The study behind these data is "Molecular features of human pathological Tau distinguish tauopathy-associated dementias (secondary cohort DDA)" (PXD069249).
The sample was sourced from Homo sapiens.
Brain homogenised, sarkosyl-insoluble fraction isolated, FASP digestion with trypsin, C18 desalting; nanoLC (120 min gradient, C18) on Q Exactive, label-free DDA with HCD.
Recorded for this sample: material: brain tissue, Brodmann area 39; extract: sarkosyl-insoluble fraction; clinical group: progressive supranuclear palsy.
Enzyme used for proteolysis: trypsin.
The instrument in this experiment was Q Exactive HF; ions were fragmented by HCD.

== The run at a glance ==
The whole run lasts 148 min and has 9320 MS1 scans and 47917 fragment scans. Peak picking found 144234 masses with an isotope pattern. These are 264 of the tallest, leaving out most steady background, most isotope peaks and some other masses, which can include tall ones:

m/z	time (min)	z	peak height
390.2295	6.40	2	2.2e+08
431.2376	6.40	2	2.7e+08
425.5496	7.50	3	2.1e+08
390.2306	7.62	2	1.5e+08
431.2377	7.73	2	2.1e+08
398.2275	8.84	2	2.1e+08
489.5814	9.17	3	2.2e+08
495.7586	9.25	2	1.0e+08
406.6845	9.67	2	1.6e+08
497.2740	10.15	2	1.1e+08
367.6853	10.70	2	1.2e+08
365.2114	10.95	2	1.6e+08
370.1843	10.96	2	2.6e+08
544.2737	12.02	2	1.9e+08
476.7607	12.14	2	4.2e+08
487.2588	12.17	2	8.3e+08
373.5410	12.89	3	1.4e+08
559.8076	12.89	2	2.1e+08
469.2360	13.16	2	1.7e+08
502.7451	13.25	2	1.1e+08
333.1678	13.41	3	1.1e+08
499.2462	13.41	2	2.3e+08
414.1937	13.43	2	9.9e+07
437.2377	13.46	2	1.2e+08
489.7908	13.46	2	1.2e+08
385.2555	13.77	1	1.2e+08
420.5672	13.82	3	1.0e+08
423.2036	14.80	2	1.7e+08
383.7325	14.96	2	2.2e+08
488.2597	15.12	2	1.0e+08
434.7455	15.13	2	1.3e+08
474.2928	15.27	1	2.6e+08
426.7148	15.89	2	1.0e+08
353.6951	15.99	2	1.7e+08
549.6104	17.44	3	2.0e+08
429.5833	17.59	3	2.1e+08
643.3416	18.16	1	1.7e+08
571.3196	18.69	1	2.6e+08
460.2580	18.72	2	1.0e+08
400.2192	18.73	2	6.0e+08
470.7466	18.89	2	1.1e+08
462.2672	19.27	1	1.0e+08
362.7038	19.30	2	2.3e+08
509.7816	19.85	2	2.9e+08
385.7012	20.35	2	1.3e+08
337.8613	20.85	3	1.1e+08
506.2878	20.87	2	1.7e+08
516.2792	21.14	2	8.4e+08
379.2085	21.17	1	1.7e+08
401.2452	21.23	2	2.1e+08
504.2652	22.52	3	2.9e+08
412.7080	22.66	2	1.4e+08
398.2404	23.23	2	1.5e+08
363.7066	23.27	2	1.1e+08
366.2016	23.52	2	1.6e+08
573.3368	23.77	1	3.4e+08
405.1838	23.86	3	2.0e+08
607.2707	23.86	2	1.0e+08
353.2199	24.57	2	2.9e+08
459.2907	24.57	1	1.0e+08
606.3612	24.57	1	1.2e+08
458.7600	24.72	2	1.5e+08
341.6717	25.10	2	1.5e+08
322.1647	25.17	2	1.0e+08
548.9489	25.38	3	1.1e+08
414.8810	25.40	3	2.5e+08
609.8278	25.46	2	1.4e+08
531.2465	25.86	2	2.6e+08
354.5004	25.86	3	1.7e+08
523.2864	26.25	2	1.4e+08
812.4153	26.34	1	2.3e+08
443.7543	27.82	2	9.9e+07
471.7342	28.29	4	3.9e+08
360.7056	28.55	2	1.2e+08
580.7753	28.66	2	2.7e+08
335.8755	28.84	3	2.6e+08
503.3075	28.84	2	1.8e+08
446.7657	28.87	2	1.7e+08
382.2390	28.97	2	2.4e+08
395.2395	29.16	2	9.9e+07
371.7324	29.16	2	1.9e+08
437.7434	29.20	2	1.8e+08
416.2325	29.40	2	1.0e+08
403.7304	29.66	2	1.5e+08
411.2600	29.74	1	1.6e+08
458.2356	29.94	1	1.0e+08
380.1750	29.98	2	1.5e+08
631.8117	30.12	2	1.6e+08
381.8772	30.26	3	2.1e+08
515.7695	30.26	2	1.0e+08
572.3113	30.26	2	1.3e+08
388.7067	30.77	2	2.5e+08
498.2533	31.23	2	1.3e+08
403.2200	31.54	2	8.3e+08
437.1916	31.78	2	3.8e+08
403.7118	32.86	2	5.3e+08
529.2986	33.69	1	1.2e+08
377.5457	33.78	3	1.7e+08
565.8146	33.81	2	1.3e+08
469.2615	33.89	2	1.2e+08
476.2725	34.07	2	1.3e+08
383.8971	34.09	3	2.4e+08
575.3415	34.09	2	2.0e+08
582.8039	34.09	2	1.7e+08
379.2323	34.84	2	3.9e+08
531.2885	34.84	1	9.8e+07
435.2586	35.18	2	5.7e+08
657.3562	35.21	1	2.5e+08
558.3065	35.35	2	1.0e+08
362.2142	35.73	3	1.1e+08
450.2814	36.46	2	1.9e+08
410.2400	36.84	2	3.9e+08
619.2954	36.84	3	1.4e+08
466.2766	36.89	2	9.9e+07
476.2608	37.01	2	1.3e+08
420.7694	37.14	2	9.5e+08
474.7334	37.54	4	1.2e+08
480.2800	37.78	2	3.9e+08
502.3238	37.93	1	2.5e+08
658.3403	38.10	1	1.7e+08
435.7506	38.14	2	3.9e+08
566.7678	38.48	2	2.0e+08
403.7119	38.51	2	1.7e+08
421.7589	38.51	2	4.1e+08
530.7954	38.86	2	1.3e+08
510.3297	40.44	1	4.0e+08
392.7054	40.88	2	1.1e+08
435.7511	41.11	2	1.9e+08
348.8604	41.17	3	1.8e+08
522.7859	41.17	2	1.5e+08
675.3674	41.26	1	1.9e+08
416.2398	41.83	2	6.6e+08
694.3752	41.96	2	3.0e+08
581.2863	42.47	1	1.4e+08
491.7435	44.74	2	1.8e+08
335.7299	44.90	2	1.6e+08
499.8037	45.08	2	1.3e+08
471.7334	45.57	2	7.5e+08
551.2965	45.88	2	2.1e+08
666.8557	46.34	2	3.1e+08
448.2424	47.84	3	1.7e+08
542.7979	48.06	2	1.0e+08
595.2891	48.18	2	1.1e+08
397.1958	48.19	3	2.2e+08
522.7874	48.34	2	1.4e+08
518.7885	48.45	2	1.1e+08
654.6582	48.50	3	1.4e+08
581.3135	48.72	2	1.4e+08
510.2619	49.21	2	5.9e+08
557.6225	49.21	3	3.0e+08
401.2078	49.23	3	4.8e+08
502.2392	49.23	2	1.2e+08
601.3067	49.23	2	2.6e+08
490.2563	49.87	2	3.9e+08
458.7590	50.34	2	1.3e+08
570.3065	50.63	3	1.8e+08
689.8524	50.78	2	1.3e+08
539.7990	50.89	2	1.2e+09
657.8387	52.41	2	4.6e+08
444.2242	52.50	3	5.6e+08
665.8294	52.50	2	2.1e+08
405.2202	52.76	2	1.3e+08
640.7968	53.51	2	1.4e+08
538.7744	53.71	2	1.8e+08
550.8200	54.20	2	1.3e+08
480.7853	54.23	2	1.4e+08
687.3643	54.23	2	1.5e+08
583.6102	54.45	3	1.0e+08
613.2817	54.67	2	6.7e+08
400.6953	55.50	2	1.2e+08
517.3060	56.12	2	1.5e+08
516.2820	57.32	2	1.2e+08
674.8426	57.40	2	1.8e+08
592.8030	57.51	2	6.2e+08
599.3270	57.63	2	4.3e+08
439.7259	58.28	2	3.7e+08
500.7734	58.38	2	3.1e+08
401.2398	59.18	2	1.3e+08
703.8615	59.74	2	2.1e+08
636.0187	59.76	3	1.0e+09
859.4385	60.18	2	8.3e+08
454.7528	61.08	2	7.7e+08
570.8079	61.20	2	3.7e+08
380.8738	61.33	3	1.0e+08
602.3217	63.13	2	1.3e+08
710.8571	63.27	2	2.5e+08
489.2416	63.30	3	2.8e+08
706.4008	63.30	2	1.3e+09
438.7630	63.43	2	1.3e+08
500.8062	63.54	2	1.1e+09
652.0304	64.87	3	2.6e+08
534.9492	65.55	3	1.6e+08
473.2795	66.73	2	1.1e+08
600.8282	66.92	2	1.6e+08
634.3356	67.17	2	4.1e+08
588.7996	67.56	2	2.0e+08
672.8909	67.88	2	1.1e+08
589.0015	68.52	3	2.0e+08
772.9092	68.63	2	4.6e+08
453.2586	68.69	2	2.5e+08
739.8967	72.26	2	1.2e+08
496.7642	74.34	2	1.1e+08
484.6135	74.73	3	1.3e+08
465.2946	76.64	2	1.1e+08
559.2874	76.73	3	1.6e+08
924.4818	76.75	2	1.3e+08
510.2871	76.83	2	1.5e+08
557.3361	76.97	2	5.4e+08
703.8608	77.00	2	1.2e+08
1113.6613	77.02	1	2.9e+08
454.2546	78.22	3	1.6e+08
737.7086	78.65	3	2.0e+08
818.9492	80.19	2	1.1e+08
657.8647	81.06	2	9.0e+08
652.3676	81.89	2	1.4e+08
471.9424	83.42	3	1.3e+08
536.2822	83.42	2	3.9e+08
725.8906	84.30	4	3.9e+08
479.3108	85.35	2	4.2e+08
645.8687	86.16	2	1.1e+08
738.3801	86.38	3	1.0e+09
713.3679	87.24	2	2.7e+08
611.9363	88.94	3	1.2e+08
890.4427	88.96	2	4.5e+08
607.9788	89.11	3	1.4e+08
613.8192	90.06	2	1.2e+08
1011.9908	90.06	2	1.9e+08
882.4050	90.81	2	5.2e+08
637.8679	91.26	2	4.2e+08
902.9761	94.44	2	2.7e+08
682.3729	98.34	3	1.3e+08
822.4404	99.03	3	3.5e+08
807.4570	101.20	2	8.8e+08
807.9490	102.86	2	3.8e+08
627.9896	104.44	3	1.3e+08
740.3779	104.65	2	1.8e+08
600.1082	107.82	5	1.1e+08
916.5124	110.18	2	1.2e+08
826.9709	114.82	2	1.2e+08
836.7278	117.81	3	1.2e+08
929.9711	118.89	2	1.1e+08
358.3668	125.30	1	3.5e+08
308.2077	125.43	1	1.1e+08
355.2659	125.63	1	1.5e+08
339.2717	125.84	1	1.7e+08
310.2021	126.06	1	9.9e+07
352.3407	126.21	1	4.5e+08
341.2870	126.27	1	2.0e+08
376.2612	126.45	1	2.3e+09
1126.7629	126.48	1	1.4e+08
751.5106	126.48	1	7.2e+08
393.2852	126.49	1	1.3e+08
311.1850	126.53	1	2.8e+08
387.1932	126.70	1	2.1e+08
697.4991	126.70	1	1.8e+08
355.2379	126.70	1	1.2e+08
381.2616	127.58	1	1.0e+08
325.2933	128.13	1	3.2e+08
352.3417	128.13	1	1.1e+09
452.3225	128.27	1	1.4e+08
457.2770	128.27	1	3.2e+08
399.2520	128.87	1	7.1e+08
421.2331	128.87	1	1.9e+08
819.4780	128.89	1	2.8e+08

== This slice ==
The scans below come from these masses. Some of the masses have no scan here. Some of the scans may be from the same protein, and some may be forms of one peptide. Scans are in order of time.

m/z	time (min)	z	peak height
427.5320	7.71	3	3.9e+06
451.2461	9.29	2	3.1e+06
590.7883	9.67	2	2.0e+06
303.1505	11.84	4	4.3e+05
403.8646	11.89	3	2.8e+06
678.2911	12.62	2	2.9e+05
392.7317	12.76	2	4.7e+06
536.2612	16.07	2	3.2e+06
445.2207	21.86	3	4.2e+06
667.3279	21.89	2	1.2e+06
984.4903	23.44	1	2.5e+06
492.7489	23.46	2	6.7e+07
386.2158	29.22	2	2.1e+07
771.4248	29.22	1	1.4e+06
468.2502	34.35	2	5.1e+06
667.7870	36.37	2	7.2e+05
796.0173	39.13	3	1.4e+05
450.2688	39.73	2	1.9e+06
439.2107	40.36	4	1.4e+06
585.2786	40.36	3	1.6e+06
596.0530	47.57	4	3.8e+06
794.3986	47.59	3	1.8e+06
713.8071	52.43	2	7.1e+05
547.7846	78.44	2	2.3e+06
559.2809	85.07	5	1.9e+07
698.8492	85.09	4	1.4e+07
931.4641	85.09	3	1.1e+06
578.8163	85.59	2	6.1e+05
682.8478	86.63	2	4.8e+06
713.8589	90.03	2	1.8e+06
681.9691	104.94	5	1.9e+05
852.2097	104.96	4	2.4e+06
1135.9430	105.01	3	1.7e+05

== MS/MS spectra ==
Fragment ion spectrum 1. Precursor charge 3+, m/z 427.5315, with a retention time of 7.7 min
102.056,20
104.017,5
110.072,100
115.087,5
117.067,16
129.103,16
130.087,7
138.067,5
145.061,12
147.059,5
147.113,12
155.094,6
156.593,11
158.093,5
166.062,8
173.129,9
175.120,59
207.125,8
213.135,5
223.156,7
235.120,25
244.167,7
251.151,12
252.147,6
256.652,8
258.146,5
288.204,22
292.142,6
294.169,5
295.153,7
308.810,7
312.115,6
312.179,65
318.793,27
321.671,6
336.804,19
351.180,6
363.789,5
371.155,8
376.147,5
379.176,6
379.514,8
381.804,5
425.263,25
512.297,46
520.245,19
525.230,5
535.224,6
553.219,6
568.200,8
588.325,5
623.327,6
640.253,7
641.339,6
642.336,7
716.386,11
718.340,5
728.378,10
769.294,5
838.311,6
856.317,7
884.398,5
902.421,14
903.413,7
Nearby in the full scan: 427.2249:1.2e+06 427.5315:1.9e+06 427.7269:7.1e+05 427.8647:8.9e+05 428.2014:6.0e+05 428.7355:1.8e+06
Suggested sequence: SGPHC(pam)SESIHR
ID confidence: near certain
Source protein: Lysosomal Pro-X carboxypeptidase (PRCP, P42785)
Explained peaks: 102.056 imm(E) | 110.072 imm(H) | 117.067 a2 | 145.061 b2 | 156.593 y2++ | 158.093 y1-NH3 | 175.120 y1 | 207.125 int(PH-CO) | 213.135 y3++ | 223.156 int(IH-CO) | 235.120 int(PH) | 251.151 int(IH) | 256.652 y4++ | 292.142 int(GPH) | 294.169 y2-H2O | 295.153 y2-NH3 | 312.115 int(HC(pam)) | 312.179 y2 | 351.180 a4 | 376.147 b7-H2O++ | 379.176 b4 | 379.514 y9+++ | 425.263 y3 | 512.297 y4 | 520.245 y8++ | 525.230 a5 | 553.219 b5 | 623.327 y5-H2O | 640.253 b6 | 641.339 y5 | 728.378 y6 | 769.294 b7 | 838.311 b8-H2O | 884.398 y7-H2O | 902.421 y7

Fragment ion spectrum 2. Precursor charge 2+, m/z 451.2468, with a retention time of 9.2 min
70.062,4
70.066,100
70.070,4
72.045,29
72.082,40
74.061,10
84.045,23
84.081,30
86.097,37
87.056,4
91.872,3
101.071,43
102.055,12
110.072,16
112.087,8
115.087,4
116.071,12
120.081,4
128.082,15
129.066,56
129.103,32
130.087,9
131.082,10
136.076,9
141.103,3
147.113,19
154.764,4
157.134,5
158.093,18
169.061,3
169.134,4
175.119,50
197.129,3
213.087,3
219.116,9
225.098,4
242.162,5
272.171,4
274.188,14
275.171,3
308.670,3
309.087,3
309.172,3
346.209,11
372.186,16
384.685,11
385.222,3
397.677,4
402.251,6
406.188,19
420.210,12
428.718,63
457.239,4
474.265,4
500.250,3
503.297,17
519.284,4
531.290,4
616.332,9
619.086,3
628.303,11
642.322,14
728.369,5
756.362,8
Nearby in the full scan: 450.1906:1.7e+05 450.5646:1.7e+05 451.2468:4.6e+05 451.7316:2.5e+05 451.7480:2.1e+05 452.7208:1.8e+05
Suggested sequence: AAQTGAAGVR
ID confidence: toss-up
Source protein: Centromere-associated protein E (CENPE, Q02224), if the peptide is right
Explained peaks: 72.082 imm(V) | 74.061 imm(T) | 84.045 imm(Q-NH3) | 101.071 imm(Q) | 112.087 imm(R-NH3) | 115.087 a2 | 158.093 y1-NH3 | 175.119 y1 | 274.188 y2 | 372.186 b4 | 385.222 y4-NH3 | 402.251 y4 | 500.250 b6 | 628.303 b8

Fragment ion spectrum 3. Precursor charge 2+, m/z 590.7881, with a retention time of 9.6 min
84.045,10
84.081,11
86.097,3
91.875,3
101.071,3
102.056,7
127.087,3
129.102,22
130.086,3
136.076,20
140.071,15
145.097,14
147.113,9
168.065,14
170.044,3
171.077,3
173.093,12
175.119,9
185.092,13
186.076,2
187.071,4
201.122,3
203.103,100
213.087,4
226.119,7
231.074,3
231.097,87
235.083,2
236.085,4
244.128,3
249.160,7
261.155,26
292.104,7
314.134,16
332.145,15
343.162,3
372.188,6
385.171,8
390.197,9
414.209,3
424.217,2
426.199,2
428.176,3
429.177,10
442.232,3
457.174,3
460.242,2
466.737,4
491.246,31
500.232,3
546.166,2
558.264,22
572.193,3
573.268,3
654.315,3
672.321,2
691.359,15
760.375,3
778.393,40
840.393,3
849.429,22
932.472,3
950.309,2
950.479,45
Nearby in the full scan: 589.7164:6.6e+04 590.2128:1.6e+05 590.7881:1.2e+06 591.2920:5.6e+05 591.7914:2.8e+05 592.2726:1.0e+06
Suggested sequence: TETASTVTENK
ID confidence: near certain
Source protein: Tyrosine-protein phosphatase non-receptor type substrate 1 (SIRPA, P78324)
Explained peaks: 84.045 imm(E-H2O) | 84.081 imm(K-NH3) | 102.056 imm(E) | 129.102 y1-H2O | 130.086 y1-NH3 | 145.097 int(TA-CO) | 147.113 y1 | 173.093 int(TA) | 201.122 int(TV) | 203.103 a2 | 213.087 b2-H2O | 231.097 b2 | 244.128 y2-NH3 | 261.155 y2 | 314.134 b3-H2O | 332.145 b3 | 372.188 y3-H2O | 385.171 b4-H2O | 390.197 y3 | 466.737 y9-H2O++ | 491.246 y4 | 672.321 b7-H2O | 691.359 y6 | 778.393 y7 | 849.429 y8 | 932.472 y9-H2O | 950.479 y9

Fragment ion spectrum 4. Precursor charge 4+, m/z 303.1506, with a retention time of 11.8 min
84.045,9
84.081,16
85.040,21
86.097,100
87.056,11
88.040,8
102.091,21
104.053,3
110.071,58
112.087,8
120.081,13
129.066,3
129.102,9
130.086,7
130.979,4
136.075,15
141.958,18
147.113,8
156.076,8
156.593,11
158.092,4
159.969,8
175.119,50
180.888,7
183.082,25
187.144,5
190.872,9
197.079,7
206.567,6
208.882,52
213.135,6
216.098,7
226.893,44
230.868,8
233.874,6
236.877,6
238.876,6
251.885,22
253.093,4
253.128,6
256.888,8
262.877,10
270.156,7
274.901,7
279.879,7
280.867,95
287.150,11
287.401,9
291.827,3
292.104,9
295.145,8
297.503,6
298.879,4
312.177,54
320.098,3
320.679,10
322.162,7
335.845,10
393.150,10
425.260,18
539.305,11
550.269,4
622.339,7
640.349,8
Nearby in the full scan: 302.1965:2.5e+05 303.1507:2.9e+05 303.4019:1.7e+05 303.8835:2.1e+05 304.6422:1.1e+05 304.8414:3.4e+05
Suggested sequence: M(ox)GDHLTNLHR
ID confidence: near certain
Source protein: Ferritin light chain (FTL, P02792)
Explained peaks: 86.097 imm(L/I) | 87.056 imm(N) | 88.040 imm(D) | 104.053 imm(M) | 110.071 imm(H) | 112.087 imm(R-NH3) | 156.593 y2++ | 158.092 y1-NH3 | 175.119 y1 | 213.135 y3++ | 270.156 y4++ | 287.150 precursor-CH4SO++++ | 287.401 precursor-CH4SO++++ 13C | 297.503 y7+++ | 312.177 y2 | 320.679 y5++ | 335.845 y8+++ | 393.150 b4-CH4SO | 425.260 y3 | 539.305 y4 | 622.339 y5-H2O | 640.349 y5

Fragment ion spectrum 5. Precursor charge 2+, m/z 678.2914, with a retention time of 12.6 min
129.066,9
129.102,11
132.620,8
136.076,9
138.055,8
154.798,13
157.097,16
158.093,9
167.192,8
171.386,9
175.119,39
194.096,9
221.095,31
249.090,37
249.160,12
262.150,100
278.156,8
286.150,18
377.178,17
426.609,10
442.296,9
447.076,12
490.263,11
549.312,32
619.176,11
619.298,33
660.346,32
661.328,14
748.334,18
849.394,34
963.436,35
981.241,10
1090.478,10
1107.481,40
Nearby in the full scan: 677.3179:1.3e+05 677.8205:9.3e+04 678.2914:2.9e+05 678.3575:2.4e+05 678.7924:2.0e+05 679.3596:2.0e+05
Suggested sequence: M(ox)TGSNTEEIDSR
ID confidence: near certain
Source protein: Oxidation resistance protein 1 (OXR1, Q8N573)
Explained peaks: 158.093 y1-NH3 | 175.119 y1 | 221.095 a2 | 249.090 b2 | 262.150 y2 | 377.178 y3 | 490.263 y4 | 619.298 y5 | 748.334 y6 | 849.394 y7 | 963.436 y8 | 1090.478 y10-NH3 | 1107.481 y10

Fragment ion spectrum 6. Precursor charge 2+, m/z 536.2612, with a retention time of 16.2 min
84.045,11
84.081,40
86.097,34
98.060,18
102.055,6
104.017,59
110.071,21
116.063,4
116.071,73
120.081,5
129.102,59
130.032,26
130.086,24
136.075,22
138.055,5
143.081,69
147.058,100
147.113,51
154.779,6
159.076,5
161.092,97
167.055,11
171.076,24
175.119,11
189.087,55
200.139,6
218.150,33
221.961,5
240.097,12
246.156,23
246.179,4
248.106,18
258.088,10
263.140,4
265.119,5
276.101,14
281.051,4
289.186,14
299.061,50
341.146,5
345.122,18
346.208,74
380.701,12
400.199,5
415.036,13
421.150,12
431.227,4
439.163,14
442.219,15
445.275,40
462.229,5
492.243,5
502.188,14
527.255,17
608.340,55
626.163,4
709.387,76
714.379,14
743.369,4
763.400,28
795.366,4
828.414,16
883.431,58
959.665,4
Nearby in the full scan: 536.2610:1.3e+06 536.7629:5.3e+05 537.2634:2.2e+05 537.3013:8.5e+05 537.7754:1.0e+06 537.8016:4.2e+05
Suggested sequence: STC(pam)TYVGAAK
ID confidence: near certain
Source protein: GMP reductase 2 (GMPR2, Q9P2T1) (or a close relative)
Explained peaks: 84.081 imm(K-NH3) | 129.102 y1-H2O | 130.086 y1-NH3 | 136.075 imm(Y) | 143.081 int(AA) | 147.113 y1 | 161.092 a2 | 171.076 b2-H2O | 189.087 b2 | 200.139 y2-H2O | 218.150 y2 | 248.106 int(TC(pam)-CO) | 258.088 int(TC(pam)-H2O) | 263.140 int(YV) | 265.119 int(TY) | 276.101 int(TC(pam)) | 289.186 y3 | 345.122 b3-H2O | 346.208 y4 | 421.150 int(C(pam)TY-H2O) | 439.163 int(C(pam)TY) | 442.219 y8++ | 445.275 y5 | 527.255 precursor-H2O++ | 608.340 y6 | 709.387 y7 | 883.431 y8

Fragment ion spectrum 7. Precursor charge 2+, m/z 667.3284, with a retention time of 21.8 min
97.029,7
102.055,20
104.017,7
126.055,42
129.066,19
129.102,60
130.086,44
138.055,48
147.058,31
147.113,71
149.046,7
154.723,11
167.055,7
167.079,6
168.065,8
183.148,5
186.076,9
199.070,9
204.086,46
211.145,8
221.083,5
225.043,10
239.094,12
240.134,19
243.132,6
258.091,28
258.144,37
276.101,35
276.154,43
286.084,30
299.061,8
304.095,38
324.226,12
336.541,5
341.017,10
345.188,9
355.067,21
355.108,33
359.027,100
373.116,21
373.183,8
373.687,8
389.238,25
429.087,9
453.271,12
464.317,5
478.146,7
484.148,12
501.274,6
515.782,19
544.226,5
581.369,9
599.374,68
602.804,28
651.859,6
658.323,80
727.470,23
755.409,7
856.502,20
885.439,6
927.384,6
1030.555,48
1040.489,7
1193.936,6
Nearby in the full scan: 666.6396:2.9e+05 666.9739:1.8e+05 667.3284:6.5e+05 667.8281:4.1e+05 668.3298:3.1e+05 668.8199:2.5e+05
Suggested sequence: EC(pam)C(pam)EKPLLEK
ID confidence: near certain
Source protein: Albumin (ALB, P02768)
Explained peaks: 102.055 a1 | 129.102 y1-H2O | 130.086 y1-NH3 | 147.113 y1 | 183.148 int(PL-CO) | 211.145 int(PL) | 243.132 int(LE) | 258.144 y2-H2O | 276.101 a2 | 276.154 y2 | 286.084 b2-H2O | 304.095 b2 | 324.226 int(PLL) | 389.238 y3 | 453.271 int(PLLE) | 515.782 y8++ | 581.369 y5-H2O | 599.374 y5 | 602.804 y9++ | 658.323 precursor-H2O++ | 727.470 y6 | 1030.555 y8 | 1040.489 b8-H2O

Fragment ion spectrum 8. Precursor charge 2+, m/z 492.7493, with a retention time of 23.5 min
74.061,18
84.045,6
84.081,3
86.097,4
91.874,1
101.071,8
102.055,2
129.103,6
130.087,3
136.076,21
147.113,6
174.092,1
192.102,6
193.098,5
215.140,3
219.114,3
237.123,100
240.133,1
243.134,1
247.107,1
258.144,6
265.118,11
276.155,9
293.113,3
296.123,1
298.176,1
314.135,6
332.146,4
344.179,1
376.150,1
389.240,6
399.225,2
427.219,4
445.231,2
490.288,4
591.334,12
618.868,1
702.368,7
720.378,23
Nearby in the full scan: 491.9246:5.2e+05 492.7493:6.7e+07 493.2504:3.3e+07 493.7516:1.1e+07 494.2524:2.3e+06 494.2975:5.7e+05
Suggested sequence: TYETTLEK
ID confidence: near certain
Source protein: Albumin (ALB, P02768)
Explained peaks: 74.061 a1 | 84.045 imm(E-H2O) | 84.081 imm(K-NH3) | 86.097 imm(L/I) | 102.055 imm(E) | 129.103 y1-H2O | 130.087 y1-NH3 | 136.076 imm(Y) | 147.113 y1 | 215.140 int(TL) | 237.123 a2 | 243.134 int(LE) | 247.107 b2-H2O | 258.144 y2-H2O | 265.118 b2 | 276.155 y2 | 293.113 int(YE) | 314.135 int(ETT-H2O) | 332.146 int(ETT) | 344.179 int(TLE) | 376.150 b3-H2O | 389.240 y3 | 445.231 int(ETTL) | 490.288 y4 | 591.334 y5 | 702.368 y6-H2O | 720.378 y6

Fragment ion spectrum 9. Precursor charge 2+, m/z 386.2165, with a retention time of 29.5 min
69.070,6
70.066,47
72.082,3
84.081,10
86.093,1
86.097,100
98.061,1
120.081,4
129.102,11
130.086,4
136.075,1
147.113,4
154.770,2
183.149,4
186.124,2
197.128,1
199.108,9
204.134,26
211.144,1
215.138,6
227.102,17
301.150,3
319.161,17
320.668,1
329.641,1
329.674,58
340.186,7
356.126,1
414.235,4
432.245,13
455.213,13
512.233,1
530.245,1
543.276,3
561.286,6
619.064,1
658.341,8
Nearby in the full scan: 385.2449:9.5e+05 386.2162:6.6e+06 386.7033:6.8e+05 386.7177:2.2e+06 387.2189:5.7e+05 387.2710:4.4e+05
Suggested sequence: IPQ(deam)IGDK
ID confidence: very likely
Source protein: DNA-directed RNA polymerase II subunit RPB2 (POLR2B, P30876)
Explained peaks: 70.066 imm(P) | 84.081 imm(K-NH3) | 86.097 imm(L/I) | 129.102 y1-H2O | 130.086 y1-NH3 | 147.113 y1 | 183.149 a2 | 199.108 int(PQ(deam)-CO) | 211.144 b2 | 227.102 int(PQ(deam)) | 301.150 y3-H2O | 319.161 y3 | 320.668 y6-H2O++ | 329.674 y6++ | 340.186 b3 | 414.235 y4-H2O | 432.245 y4 | 512.233 int(PQ(deam)IGD) | 543.276 y5-H2O | 561.286 y5 | 658.341 y6

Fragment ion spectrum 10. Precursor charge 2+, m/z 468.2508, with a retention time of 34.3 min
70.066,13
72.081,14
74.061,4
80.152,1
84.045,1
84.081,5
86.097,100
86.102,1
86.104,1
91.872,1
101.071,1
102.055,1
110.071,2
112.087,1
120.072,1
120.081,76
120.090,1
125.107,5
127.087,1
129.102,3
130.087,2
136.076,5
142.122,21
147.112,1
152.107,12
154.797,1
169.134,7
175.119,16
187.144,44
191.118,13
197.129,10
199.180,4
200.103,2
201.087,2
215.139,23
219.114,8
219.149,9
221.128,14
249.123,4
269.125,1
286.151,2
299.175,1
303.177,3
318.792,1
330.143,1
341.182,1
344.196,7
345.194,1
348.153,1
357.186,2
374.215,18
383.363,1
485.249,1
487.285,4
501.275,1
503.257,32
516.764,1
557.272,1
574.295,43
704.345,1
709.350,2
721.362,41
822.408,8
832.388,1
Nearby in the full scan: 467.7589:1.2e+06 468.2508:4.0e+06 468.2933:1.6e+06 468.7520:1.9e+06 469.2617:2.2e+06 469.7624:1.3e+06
Suggested sequence: LTFAEAQR
ID confidence: near certain
Source protein: Hyaluronan and proteoglycan link protein 4 (HAPLN4, Q86UW8)
Explained peaks: 74.061 imm(T) | 84.045 imm(E-H2O) | 86.097 imm(L/I) | 101.071 imm(Q) | 102.055 imm(E) | 112.087 imm(R-NH3) | 120.081 imm(F) | 175.119 y1 | 187.144 a2 | 191.118 int(FA-CO) | 197.129 b2-H2O | 200.103 int(AQ) | 201.087 int(AE) | 215.139 b2 | 219.114 int(FA) | 221.128 int(TF-CO) | 249.123 int(TF) | 286.151 y2-NH3 | 303.177 y2 | 330.143 int(FAE-H2O) | 344.196 b3-H2O | 348.153 int(FAE) | 357.186 y3-NH3 | 374.215 y3 | 485.249 y4-H2O | 503.257 y4 | 557.272 y5-NH3 | 574.295 y5 | 721.362 y6 | 822.408 y7

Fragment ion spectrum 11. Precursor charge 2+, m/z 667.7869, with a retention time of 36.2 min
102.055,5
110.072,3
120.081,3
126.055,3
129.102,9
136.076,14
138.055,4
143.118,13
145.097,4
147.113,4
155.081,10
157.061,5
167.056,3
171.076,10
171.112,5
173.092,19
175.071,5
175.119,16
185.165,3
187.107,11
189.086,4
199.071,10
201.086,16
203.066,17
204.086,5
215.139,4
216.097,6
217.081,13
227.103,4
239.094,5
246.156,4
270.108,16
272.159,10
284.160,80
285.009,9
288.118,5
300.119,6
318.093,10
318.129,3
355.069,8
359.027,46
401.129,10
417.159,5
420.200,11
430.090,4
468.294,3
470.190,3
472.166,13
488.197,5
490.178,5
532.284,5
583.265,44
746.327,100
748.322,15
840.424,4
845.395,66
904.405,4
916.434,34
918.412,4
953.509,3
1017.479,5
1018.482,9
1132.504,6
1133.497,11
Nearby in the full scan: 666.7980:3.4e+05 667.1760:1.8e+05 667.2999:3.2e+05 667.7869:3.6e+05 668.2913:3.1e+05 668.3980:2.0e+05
Suggested sequence: SDDTAVYYC(pam)AR
ID confidence: near certain
Source protein: Immunoglobulin heavy variable 1-2 (IGHV1-2, P23083) (or a close relative)
Explained peaks: 136.076 imm(Y) | 143.118 int(AV-CO) | 145.097 int(TA-CO) | 155.081 int(TA-H2O) | 171.112 int(AV) | 173.092 int(TA) | 175.071 a2 | 175.119 y1 | 189.086 int(DT-CO) | 199.071 int(DT-H2O) | 203.066 b2 | 217.081 int(DT) | 246.156 y2 | 270.108 int(DTA-H2O) | 272.159 int(TAV) | 288.118 int(DTA) | 318.093 b3 | 401.129 b4-H2O | 420.200 y3 | 472.166 b5-H2O | 490.178 b5 | 583.265 y4 | 746.327 y5 | 845.395 y6 | 916.434 y7 | 1017.479 y8 | 1132.504 y9

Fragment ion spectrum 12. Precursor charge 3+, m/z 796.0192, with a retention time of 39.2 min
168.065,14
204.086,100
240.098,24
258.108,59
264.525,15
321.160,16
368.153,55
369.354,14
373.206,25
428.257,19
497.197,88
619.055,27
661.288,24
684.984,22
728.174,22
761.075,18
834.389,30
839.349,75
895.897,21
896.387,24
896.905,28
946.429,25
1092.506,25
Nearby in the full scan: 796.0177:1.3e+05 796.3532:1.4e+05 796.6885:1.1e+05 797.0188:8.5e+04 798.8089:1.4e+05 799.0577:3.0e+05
Suggested sequence: MSTSWSDRLQNAADM(ox)PANMDK isolated at M+1
ID confidence: long shot
Other contenders: MSTSWSDRLQNAADMPANM(ox)DK isolated at M+1 (long shot)
Localization is not certain.
Source protein: Cytosolic purine 5'-nucleotidase (NT5C2, P49902), if the peptide is right
Explained peaks (first sequence): 661.288 y12++ | 896.905 y16++

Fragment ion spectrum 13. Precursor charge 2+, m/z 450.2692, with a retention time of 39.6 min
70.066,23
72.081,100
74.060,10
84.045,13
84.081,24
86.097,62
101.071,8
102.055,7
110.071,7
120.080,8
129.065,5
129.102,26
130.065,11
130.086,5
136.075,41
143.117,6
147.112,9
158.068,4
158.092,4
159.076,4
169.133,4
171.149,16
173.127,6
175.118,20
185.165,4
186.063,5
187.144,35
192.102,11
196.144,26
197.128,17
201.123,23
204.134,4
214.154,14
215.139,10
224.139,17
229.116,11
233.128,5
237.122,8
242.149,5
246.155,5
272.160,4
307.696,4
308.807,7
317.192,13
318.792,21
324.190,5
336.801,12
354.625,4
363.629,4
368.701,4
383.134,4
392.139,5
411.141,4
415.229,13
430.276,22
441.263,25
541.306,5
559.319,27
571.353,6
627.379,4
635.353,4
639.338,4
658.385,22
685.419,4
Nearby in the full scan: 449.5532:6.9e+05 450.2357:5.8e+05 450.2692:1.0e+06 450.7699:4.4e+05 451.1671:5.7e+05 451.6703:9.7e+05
Suggested sequence: QLVEIAAR
ID confidence: near certain
Source protein: Voltage-dependent calcium channel subunit alpha-2/delta-1 (CACNA2D1, P54289)
Explained peaks: 72.081 imm(V) | 84.045 imm(E-H2O) | 86.097 imm(L/I) | 101.071 a1 | 102.055 imm(E) | 158.092 y1-NH3 | 175.118 y1 | 201.123 int(VE-CO) | 214.154 a2 | 224.139 b2-H2O | 229.116 int(VE) | 242.149 b2 | 246.155 y2 | 317.192 y3 | 324.190 b3-NH3 | 430.276 y4 | 441.263 precursor-H2O++ | 541.306 y5-H2O | 559.319 y5 | 658.385 y6

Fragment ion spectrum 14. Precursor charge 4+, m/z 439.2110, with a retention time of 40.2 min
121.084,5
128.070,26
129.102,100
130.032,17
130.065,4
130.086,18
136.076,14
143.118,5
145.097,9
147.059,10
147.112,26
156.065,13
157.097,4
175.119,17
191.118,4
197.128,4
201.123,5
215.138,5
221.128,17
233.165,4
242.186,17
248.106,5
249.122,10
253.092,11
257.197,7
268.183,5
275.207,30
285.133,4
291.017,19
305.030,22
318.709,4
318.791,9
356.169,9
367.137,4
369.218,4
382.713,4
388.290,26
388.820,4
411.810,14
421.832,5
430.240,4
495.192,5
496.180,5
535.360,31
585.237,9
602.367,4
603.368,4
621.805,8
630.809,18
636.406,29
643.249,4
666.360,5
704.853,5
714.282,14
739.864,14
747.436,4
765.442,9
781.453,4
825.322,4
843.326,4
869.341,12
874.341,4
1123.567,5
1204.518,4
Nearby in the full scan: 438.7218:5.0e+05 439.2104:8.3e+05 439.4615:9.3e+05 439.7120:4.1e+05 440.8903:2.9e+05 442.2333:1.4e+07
Suggested sequence: C(pam)TAFHDNEETFLKK
ID confidence: near certain
Source protein: Albumin (ALB, P02768)
Explained peaks: 129.102 y1-H2O | 130.086 y1-NH3 | 147.059 a1 | 147.112 y1 | 248.106 a2 | 257.197 y2-H2O | 268.183 y4++ | 275.207 y2 | 318.709 y5++ | 356.169 int(AFH) | 367.137 int(HDN) | 388.290 y3 | 495.192 b8++ | 496.180 int(HDNE) | 535.360 y4 | 621.805 y10-H2O++ | 630.809 y10++ | 636.406 y5 | 739.864 y12++ | 747.436 y6-H2O | 765.442 y6 | 1123.567 y9

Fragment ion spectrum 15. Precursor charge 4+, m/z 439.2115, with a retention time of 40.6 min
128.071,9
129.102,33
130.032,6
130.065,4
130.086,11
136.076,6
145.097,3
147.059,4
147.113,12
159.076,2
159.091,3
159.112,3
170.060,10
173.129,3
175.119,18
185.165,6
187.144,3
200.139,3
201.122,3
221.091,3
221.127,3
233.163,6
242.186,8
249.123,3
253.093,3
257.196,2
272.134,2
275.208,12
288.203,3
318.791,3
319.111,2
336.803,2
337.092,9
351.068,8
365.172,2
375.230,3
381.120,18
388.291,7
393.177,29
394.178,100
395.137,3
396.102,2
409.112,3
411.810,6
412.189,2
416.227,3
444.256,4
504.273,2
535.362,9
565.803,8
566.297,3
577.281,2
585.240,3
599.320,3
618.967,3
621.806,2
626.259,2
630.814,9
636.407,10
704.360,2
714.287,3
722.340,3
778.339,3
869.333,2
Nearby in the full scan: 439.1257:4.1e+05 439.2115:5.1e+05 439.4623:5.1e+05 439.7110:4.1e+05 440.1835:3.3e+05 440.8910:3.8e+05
Same precursor as scan 14 and at about the same time. Recurring here: that scan's y1, y2, y3, y4, y5 and y10++.
Suggested sequence: C(pam)TAFHDNEETFLKK
ID confidence: near certain
Source protein: Albumin (ALB, P02768)
Explained peaks: 129.102 y1-H2O | 130.086 y1-NH3 | 147.059 a1 | 147.113 y1 | 257.196 y2-H2O | 275.208 y2 | 388.291 y3 | 535.362 y4 | 621.806 y10-H2O++ | 630.814 y10++ | 636.407 y5

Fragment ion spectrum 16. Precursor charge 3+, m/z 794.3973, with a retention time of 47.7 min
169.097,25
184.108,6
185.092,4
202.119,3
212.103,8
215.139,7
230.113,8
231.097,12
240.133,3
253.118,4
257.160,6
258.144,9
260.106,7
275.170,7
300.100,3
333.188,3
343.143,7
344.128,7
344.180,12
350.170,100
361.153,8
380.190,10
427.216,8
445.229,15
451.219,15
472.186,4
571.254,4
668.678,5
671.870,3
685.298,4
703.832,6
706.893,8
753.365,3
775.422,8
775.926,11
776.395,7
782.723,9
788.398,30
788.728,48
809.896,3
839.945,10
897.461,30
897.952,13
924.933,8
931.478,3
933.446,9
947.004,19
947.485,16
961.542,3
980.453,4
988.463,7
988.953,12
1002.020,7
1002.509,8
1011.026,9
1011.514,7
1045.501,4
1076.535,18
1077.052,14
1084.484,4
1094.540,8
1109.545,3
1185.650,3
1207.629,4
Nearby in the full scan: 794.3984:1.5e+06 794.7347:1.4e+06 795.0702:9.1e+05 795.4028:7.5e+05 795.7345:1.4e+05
Suggested sequence: QTMQVDEHARPQTTLEQLQK
ID confidence: near certain
Source protein: 3-ketoacyl-CoA thiolase, mitochondrial (ACAA2, P42765)
Explained peaks: 202.119 a2 | 212.103 b2-H2O | 215.139 int(TL) | 230.113 b2 | 257.160 y2-H2O | 258.144 y2-NH3 | 260.106 int(MQ) | 275.170 y2 | 343.143 b3-H2O | 344.128 b3-NH3 | 344.180 int(TLE) | 361.153 b3 | 445.229 int(TTLE) | 472.186 b4-NH3 | 571.254 b5-NH3 | 685.298 b6-H2O | 706.893 y12++ | 775.422 y13++ | 775.926 y13++ 13C | 788.398 precursor-H2O+++ | 788.728 precursor-NH3+++ | 839.945 y14++ | 897.461 y15++ | 924.933 b16-NH3++ | 933.446 b16++ | 947.004 y16++ | 988.463 b17-H2O++ | 988.953 b17-NH3++ | 1002.020 y17-H2O++ | 1002.509 y17-NH3++ | 1011.026 y17++ | 1045.501 b18-NH3++ | 1076.535 y18++ | 1109.545 b19-NH3++ | 1185.650 y10

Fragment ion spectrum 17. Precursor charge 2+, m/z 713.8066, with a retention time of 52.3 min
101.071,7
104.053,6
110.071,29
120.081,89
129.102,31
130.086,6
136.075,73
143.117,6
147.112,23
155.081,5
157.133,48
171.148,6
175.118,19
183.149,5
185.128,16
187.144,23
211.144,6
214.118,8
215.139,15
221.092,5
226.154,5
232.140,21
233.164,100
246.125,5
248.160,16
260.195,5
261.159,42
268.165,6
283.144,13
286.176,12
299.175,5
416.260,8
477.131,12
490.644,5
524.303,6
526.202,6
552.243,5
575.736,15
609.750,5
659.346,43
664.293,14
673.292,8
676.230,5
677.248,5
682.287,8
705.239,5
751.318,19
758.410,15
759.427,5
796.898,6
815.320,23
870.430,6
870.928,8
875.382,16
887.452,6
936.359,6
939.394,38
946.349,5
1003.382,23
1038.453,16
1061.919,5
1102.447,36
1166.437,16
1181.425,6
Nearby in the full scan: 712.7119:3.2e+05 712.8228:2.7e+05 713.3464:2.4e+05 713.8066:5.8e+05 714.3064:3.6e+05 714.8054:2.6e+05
Suggested sequence: LFYGMSSEM(ox)AM(ox)K
ID confidence: very likely
Source protein: GMP reductase 2 (GMPR2, Q9P2T1)
Explained peaks: 104.053 imm(M) | 120.081 imm(F) | 129.102 y1-H2O | 130.086 y1-NH3 | 136.075 imm(Y) | 147.112 y1 | 233.164 a2 | 261.159 b2 | 664.293 y6-CH4SO | 751.318 y7-CH4SO | 815.320 y7 | 946.349 y8 | 1003.382 y9 | 1102.447 y10-CH4SO | 1166.437 y10

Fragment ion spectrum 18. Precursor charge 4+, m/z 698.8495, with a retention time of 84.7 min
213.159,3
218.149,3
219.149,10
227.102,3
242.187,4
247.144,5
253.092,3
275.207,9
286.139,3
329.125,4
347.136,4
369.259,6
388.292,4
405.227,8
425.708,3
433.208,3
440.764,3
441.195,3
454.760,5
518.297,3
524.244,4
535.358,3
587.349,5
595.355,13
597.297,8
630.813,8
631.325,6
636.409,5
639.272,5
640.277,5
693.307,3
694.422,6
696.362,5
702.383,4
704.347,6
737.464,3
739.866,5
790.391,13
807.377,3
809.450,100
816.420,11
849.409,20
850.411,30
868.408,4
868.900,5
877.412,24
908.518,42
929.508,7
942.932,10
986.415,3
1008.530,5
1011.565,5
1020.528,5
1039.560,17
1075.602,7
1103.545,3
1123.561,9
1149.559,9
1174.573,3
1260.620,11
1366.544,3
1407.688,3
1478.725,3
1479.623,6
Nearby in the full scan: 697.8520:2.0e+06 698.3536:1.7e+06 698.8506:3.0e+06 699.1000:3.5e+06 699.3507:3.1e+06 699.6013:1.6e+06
Relative to scan 15, the neutral mass is about 1038.55 Da heavier. The peaks in common include that scan's y2, y3, y4, y5 and y10++.
Suggested sequence: LVRPEVDVMC(pam)TAFHDNEETFLKK
ID confidence: near certain
Source protein: Albumin (ALB, P02768)
Explained peaks: 213.159 b2 | 227.102 int(PE) | 242.187 int(LK) | 253.092 int(HD) | 275.207 y2 | 329.125 int(C(pam)TA-H2O) | 347.136 int(C(pam)TA) | 369.259 b3 | 388.292 y3 | 405.227 b7++ | 441.195 int(PEVD) | 454.760 b8++ | 535.358 y4 | 595.355 b5 | 630.813 y10++ | 636.409 y5 | 694.422 b6 | 704.347 y11++ | 739.866 y12++ | 790.391 y13++ | 809.450 b7 | 868.408 y14-H2O++ | 868.900 y14-NH3++ | 877.412 y14++ | 908.518 b8 | 942.932 y15++ | 1008.530 y8 | 1011.565 a9 | 1039.560 b9 | 1123.561 y9 | 1260.620 y10 | 1407.688 y11 | 1478.725 y12
Probable co-eluting peptide: LTYDEAVQAC(pam)LNDGAQIAK (3+, m/z 698.68): 218.149 y2 | 587.349 y6 | 693.307 b6 | 816.420 y8 | 929.508 y9 | 1103.545 y10

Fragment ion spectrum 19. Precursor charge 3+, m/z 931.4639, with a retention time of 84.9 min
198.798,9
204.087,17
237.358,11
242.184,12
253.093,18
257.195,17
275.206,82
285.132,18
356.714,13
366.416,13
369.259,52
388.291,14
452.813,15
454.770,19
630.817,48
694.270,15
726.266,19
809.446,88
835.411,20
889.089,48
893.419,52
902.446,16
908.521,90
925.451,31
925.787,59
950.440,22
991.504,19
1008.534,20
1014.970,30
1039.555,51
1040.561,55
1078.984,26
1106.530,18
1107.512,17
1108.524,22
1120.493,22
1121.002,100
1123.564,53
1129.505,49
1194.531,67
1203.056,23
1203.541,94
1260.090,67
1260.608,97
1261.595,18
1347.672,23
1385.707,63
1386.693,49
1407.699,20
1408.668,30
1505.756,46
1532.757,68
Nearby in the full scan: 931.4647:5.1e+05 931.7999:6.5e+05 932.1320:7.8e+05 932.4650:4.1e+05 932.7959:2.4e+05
Same neutral mass as scan 18, in a different charge state and at about the same time. The peaks in common include that scan's b9, y2, y3, y8, y9, y10, y10++ and y11.
Suggested sequence: LVRPEVDVMC(pam)TAFHDNEETFLKK
ID confidence: near certain
Source protein: Albumin (ALB, P02768)
Explained peaks: 242.184 int(LK) | 253.093 int(HD) | 257.195 y2-H2O | 275.206 y2 | 285.132 int(FH) | 369.259 b3 | 388.291 y3 | 454.770 b8++ | 630.817 y10++ | 809.446 b7 | 835.411 b14++ | 908.521 b8 | 925.451 precursor-H2O+++ | 925.787 precursor-NH3+++ | 991.504 y8-NH3 | 1008.534 y8 | 1039.555 b9 | 1040.561 b9 13C | 1078.984 b18++ | 1106.530 y9-NH3 | 1120.493 b19-H2O++ | 1121.002 b19-NH3++ | 1123.564 y9 | 1129.505 b19++ | 1194.531 b20-NH3++ | 1203.056 b20++ | 1203.541 y20-H2O++ | 1260.608 y10 | 1385.707 b12 | 1407.699 y11 | 1532.757 b13

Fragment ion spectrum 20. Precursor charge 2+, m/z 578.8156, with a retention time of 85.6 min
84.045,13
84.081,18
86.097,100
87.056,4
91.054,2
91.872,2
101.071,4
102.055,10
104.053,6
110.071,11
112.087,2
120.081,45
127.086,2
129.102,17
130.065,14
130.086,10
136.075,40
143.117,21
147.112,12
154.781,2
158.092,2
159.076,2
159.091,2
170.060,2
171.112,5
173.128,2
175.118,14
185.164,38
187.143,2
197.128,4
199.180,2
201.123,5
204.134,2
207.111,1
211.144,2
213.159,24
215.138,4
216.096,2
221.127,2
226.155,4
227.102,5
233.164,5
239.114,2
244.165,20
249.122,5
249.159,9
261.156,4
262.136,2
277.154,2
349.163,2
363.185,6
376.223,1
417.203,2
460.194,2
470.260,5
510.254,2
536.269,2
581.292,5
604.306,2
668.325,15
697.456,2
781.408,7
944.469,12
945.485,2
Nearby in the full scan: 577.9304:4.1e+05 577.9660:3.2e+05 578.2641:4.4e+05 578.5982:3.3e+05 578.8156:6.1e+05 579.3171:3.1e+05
Suggested sequence: VLYLSAFTS(fo)K
ID confidence: very likely
Source protein: Thy-1 membrane glycoprotein (THY1, P04216)
Explained peaks: 84.081 imm(K-NH3) | 86.097 imm(L/I) | 120.081 imm(F) | 129.102 y1-H2O | 130.086 y1-NH3 | 136.075 imm(Y) | 147.112 y1 | 159.076 int(SA) | 173.128 int(LS-CO) | 185.164 a2 | 201.123 int(LS) | 213.159 b2 | 221.127 int(FT-CO) | 249.122 int(FT) | 249.159 int(LY-CO) | 262.136 y2 | 277.154 int(LY) | 363.185 y3 | 376.223 b3 | 510.254 y4 | 581.292 y5 | 668.325 y6 | 781.408 y7 | 944.469 y8

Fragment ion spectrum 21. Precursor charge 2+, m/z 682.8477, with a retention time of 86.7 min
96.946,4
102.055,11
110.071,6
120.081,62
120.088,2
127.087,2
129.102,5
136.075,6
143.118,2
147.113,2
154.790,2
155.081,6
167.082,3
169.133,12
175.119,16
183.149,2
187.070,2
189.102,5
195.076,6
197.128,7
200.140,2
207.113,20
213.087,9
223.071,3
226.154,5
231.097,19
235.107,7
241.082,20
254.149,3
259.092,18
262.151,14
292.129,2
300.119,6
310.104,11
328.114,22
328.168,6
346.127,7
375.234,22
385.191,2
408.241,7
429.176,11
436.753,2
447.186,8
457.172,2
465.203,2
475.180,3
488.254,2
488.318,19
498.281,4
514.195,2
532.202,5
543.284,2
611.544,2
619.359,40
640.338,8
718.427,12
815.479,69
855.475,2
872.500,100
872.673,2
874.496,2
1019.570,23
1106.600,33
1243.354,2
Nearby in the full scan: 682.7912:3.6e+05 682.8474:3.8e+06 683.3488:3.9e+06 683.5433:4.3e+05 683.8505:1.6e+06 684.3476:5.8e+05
Suggested sequence: EESFGPVMIISR
ID confidence: near certain
Source protein: Cytosolic 10-formyltetrahydrofolate dehydrogenase (ALDH1L1, O75891)
Explained peaks: 102.055 a1 | 120.081 imm(F) | 127.087 int(GP-CO) | 155.081 int(GP) | 169.133 int(PV-CO) | 175.119 y1 | 197.128 int(PV) | 207.113 int(SF-CO) | 231.097 a2 | 235.107 int(SF) | 241.082 b2-H2O | 254.149 int(GPV) | 259.092 b2 | 262.151 y2 | 292.129 int(SFG) | 328.114 b3-H2O | 328.168 int(PVM) | 346.127 b3 | 375.234 y3 | 385.191 int(GPVM) | 408.241 y7++ | 436.753 y8++ | 475.180 b4-H2O | 488.318 y4 | 532.202 b5-H2O | 619.359 y5 | 718.427 y6 | 815.479 y7 | 855.475 y8-NH3 | 872.500 y8 | 1019.570 y9 | 1106.600 y10

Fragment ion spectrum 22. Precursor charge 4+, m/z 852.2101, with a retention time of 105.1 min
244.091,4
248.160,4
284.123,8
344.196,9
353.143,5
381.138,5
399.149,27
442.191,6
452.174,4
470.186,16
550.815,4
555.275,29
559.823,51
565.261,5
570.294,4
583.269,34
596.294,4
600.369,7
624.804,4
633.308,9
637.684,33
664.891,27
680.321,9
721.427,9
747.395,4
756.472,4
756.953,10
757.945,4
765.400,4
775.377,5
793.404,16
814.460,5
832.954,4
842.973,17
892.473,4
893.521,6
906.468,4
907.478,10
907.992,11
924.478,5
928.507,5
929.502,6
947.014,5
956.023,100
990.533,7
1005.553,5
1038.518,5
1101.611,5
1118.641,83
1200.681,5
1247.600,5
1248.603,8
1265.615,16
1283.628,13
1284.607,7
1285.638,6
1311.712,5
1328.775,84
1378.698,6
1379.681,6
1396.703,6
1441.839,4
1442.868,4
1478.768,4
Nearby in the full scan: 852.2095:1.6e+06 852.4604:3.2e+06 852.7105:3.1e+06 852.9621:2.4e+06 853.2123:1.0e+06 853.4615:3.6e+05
Suggested sequence: LTFFNSTLNTSGLVPEGDALPIPGAHRPGVVTK
ID confidence: near certain
Source protein: Cytosolic 10-formyltetrahydrofolate dehydrogenase (ALDH1L1, O75891)
Explained peaks: 244.091 int(GDA) | 248.160 y2 | 284.123 int(PEG) | 344.196 b3-H2O | 399.149 int(PEGD) | 470.186 int(PEGDA) | 550.815 y11-H2O++ | 559.823 y11++ | 583.269 int(PEGDAL) | 600.369 y6 | 637.684 y19+++ | 664.891 y13++ | 721.427 y14++ | 756.472 y7 | 756.953 y15++ | 814.460 y16++ | 842.973 y17++ | 893.521 y8 | 906.468 b8-H2O | 924.478 b8 | 928.507 y28+++ | 947.014 y19-H2O++ | 956.023 y19++ | 1005.553 y20++ | 1038.518 b9 | 1101.611 y11-NH3 | 1118.641 y11 | 1265.615 b12-H2O | 1283.628 b12 | 1328.775 y13 | 1378.698 b13-H2O | 1379.681 b13-NH3 | 1396.703 b13 | 1441.839 y14 | 1478.768 b14-NH3

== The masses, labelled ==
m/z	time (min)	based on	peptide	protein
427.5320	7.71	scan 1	SGPHC(pam)SESIHR	PRCP
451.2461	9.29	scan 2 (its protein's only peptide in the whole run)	AAQTGAAGVR (uncertain)	CENPE, if the peptide is right (rests on one peptide)
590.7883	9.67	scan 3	TETASTVTENK	SIRPA
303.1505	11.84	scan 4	M(ox)GDHLTNLHR	FTL
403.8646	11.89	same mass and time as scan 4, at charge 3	M(ox)GDHLTNLHR	FTL
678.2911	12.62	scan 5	M(ox)TGSNTEEIDSR	OXR1
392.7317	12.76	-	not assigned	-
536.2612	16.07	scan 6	STC(pam)TYVGAAK	GMPR2 (or a close relative)
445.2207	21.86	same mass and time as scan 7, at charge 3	EC(pam)C(pam)EKPLLEK	ALB
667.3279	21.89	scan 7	EC(pam)C(pam)EKPLLEK	ALB
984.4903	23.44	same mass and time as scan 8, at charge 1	TYETTLEK	ALB
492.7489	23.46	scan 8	TYETTLEK	ALB
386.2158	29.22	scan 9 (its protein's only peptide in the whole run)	IPQ(deam)IGDK	POLR2B (rests on one peptide)
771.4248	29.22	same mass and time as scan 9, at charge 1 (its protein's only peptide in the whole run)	IPQ(deam)IGDK	POLR2B (rests on one peptide)
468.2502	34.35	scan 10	LTFAEAQR	HAPLN4
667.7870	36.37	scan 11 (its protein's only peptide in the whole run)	SDDTAVYYC(pam)AR	IGHV1-2 (or a close relative) (rests on one peptide)
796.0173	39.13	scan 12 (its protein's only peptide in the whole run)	MSTSWSDRLQNAADM(ox)PANMDK isolated at M+1 (only a guess)	NT5C2, if the peptide is right (rests on one peptide)
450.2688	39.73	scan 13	QLVEIAAR	CACNA2D1
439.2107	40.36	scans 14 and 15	C(pam)TAFHDNEETFLKK	ALB
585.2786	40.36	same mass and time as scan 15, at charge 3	C(pam)TAFHDNEETFLKK	ALB
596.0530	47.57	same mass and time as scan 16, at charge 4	QTMQVDEHARPQTTLEQLQK	ACAA2
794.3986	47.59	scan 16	QTMQVDEHARPQTTLEQLQK	ACAA2
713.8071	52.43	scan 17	LFYGMSSEM(ox)AM(ox)K	GMPR2
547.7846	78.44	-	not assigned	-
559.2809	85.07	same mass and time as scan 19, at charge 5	LVRPEVDVMC(pam)TAFHDNEETFLKK	ALB
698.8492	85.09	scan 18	LVRPEVDVMC(pam)TAFHDNEETFLKK	ALB
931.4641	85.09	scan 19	LVRPEVDVMC(pam)TAFHDNEETFLKK	ALB
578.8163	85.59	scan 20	VLYLSAFTS(fo)K	THY1
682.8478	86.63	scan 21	EESFGPVMIISR	ALDH1L1
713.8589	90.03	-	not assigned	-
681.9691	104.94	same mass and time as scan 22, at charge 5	LTFFNSTLNTSGLVPEGDALPIPGAHRPGVVTK	ALDH1L1
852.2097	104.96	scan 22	LTFFNSTLNTSGLVPEGDALPIPGAHRPGVVTK	ALDH1L1
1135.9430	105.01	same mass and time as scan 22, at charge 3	LTFFNSTLNTSGLVPEGDALPIPGAHRPGVVTK	ALDH1L1

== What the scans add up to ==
- Scans 6 and 17: 2 peptides of GMP reductase 2 (GMPR2, Q9P2T1). These scans cover residues 265-276 and 314-323 of its 348 residues. 1 of the peptides could also come from a close relative.
- Scans 7, 8, 14, 15, 18 and 19: 4 peptides of Albumin (ALB, P02768). These scans cover residues 139-161, 301-310 and 376-383 of its 609 residues.
- Scans 21 and 22: 2 peptides of Cytosolic 10-formyltetrahydrofolate dehydrogenase (ALDH1L1, O75891). These scans cover residues 242-274 and 803-814 of its 902 residues.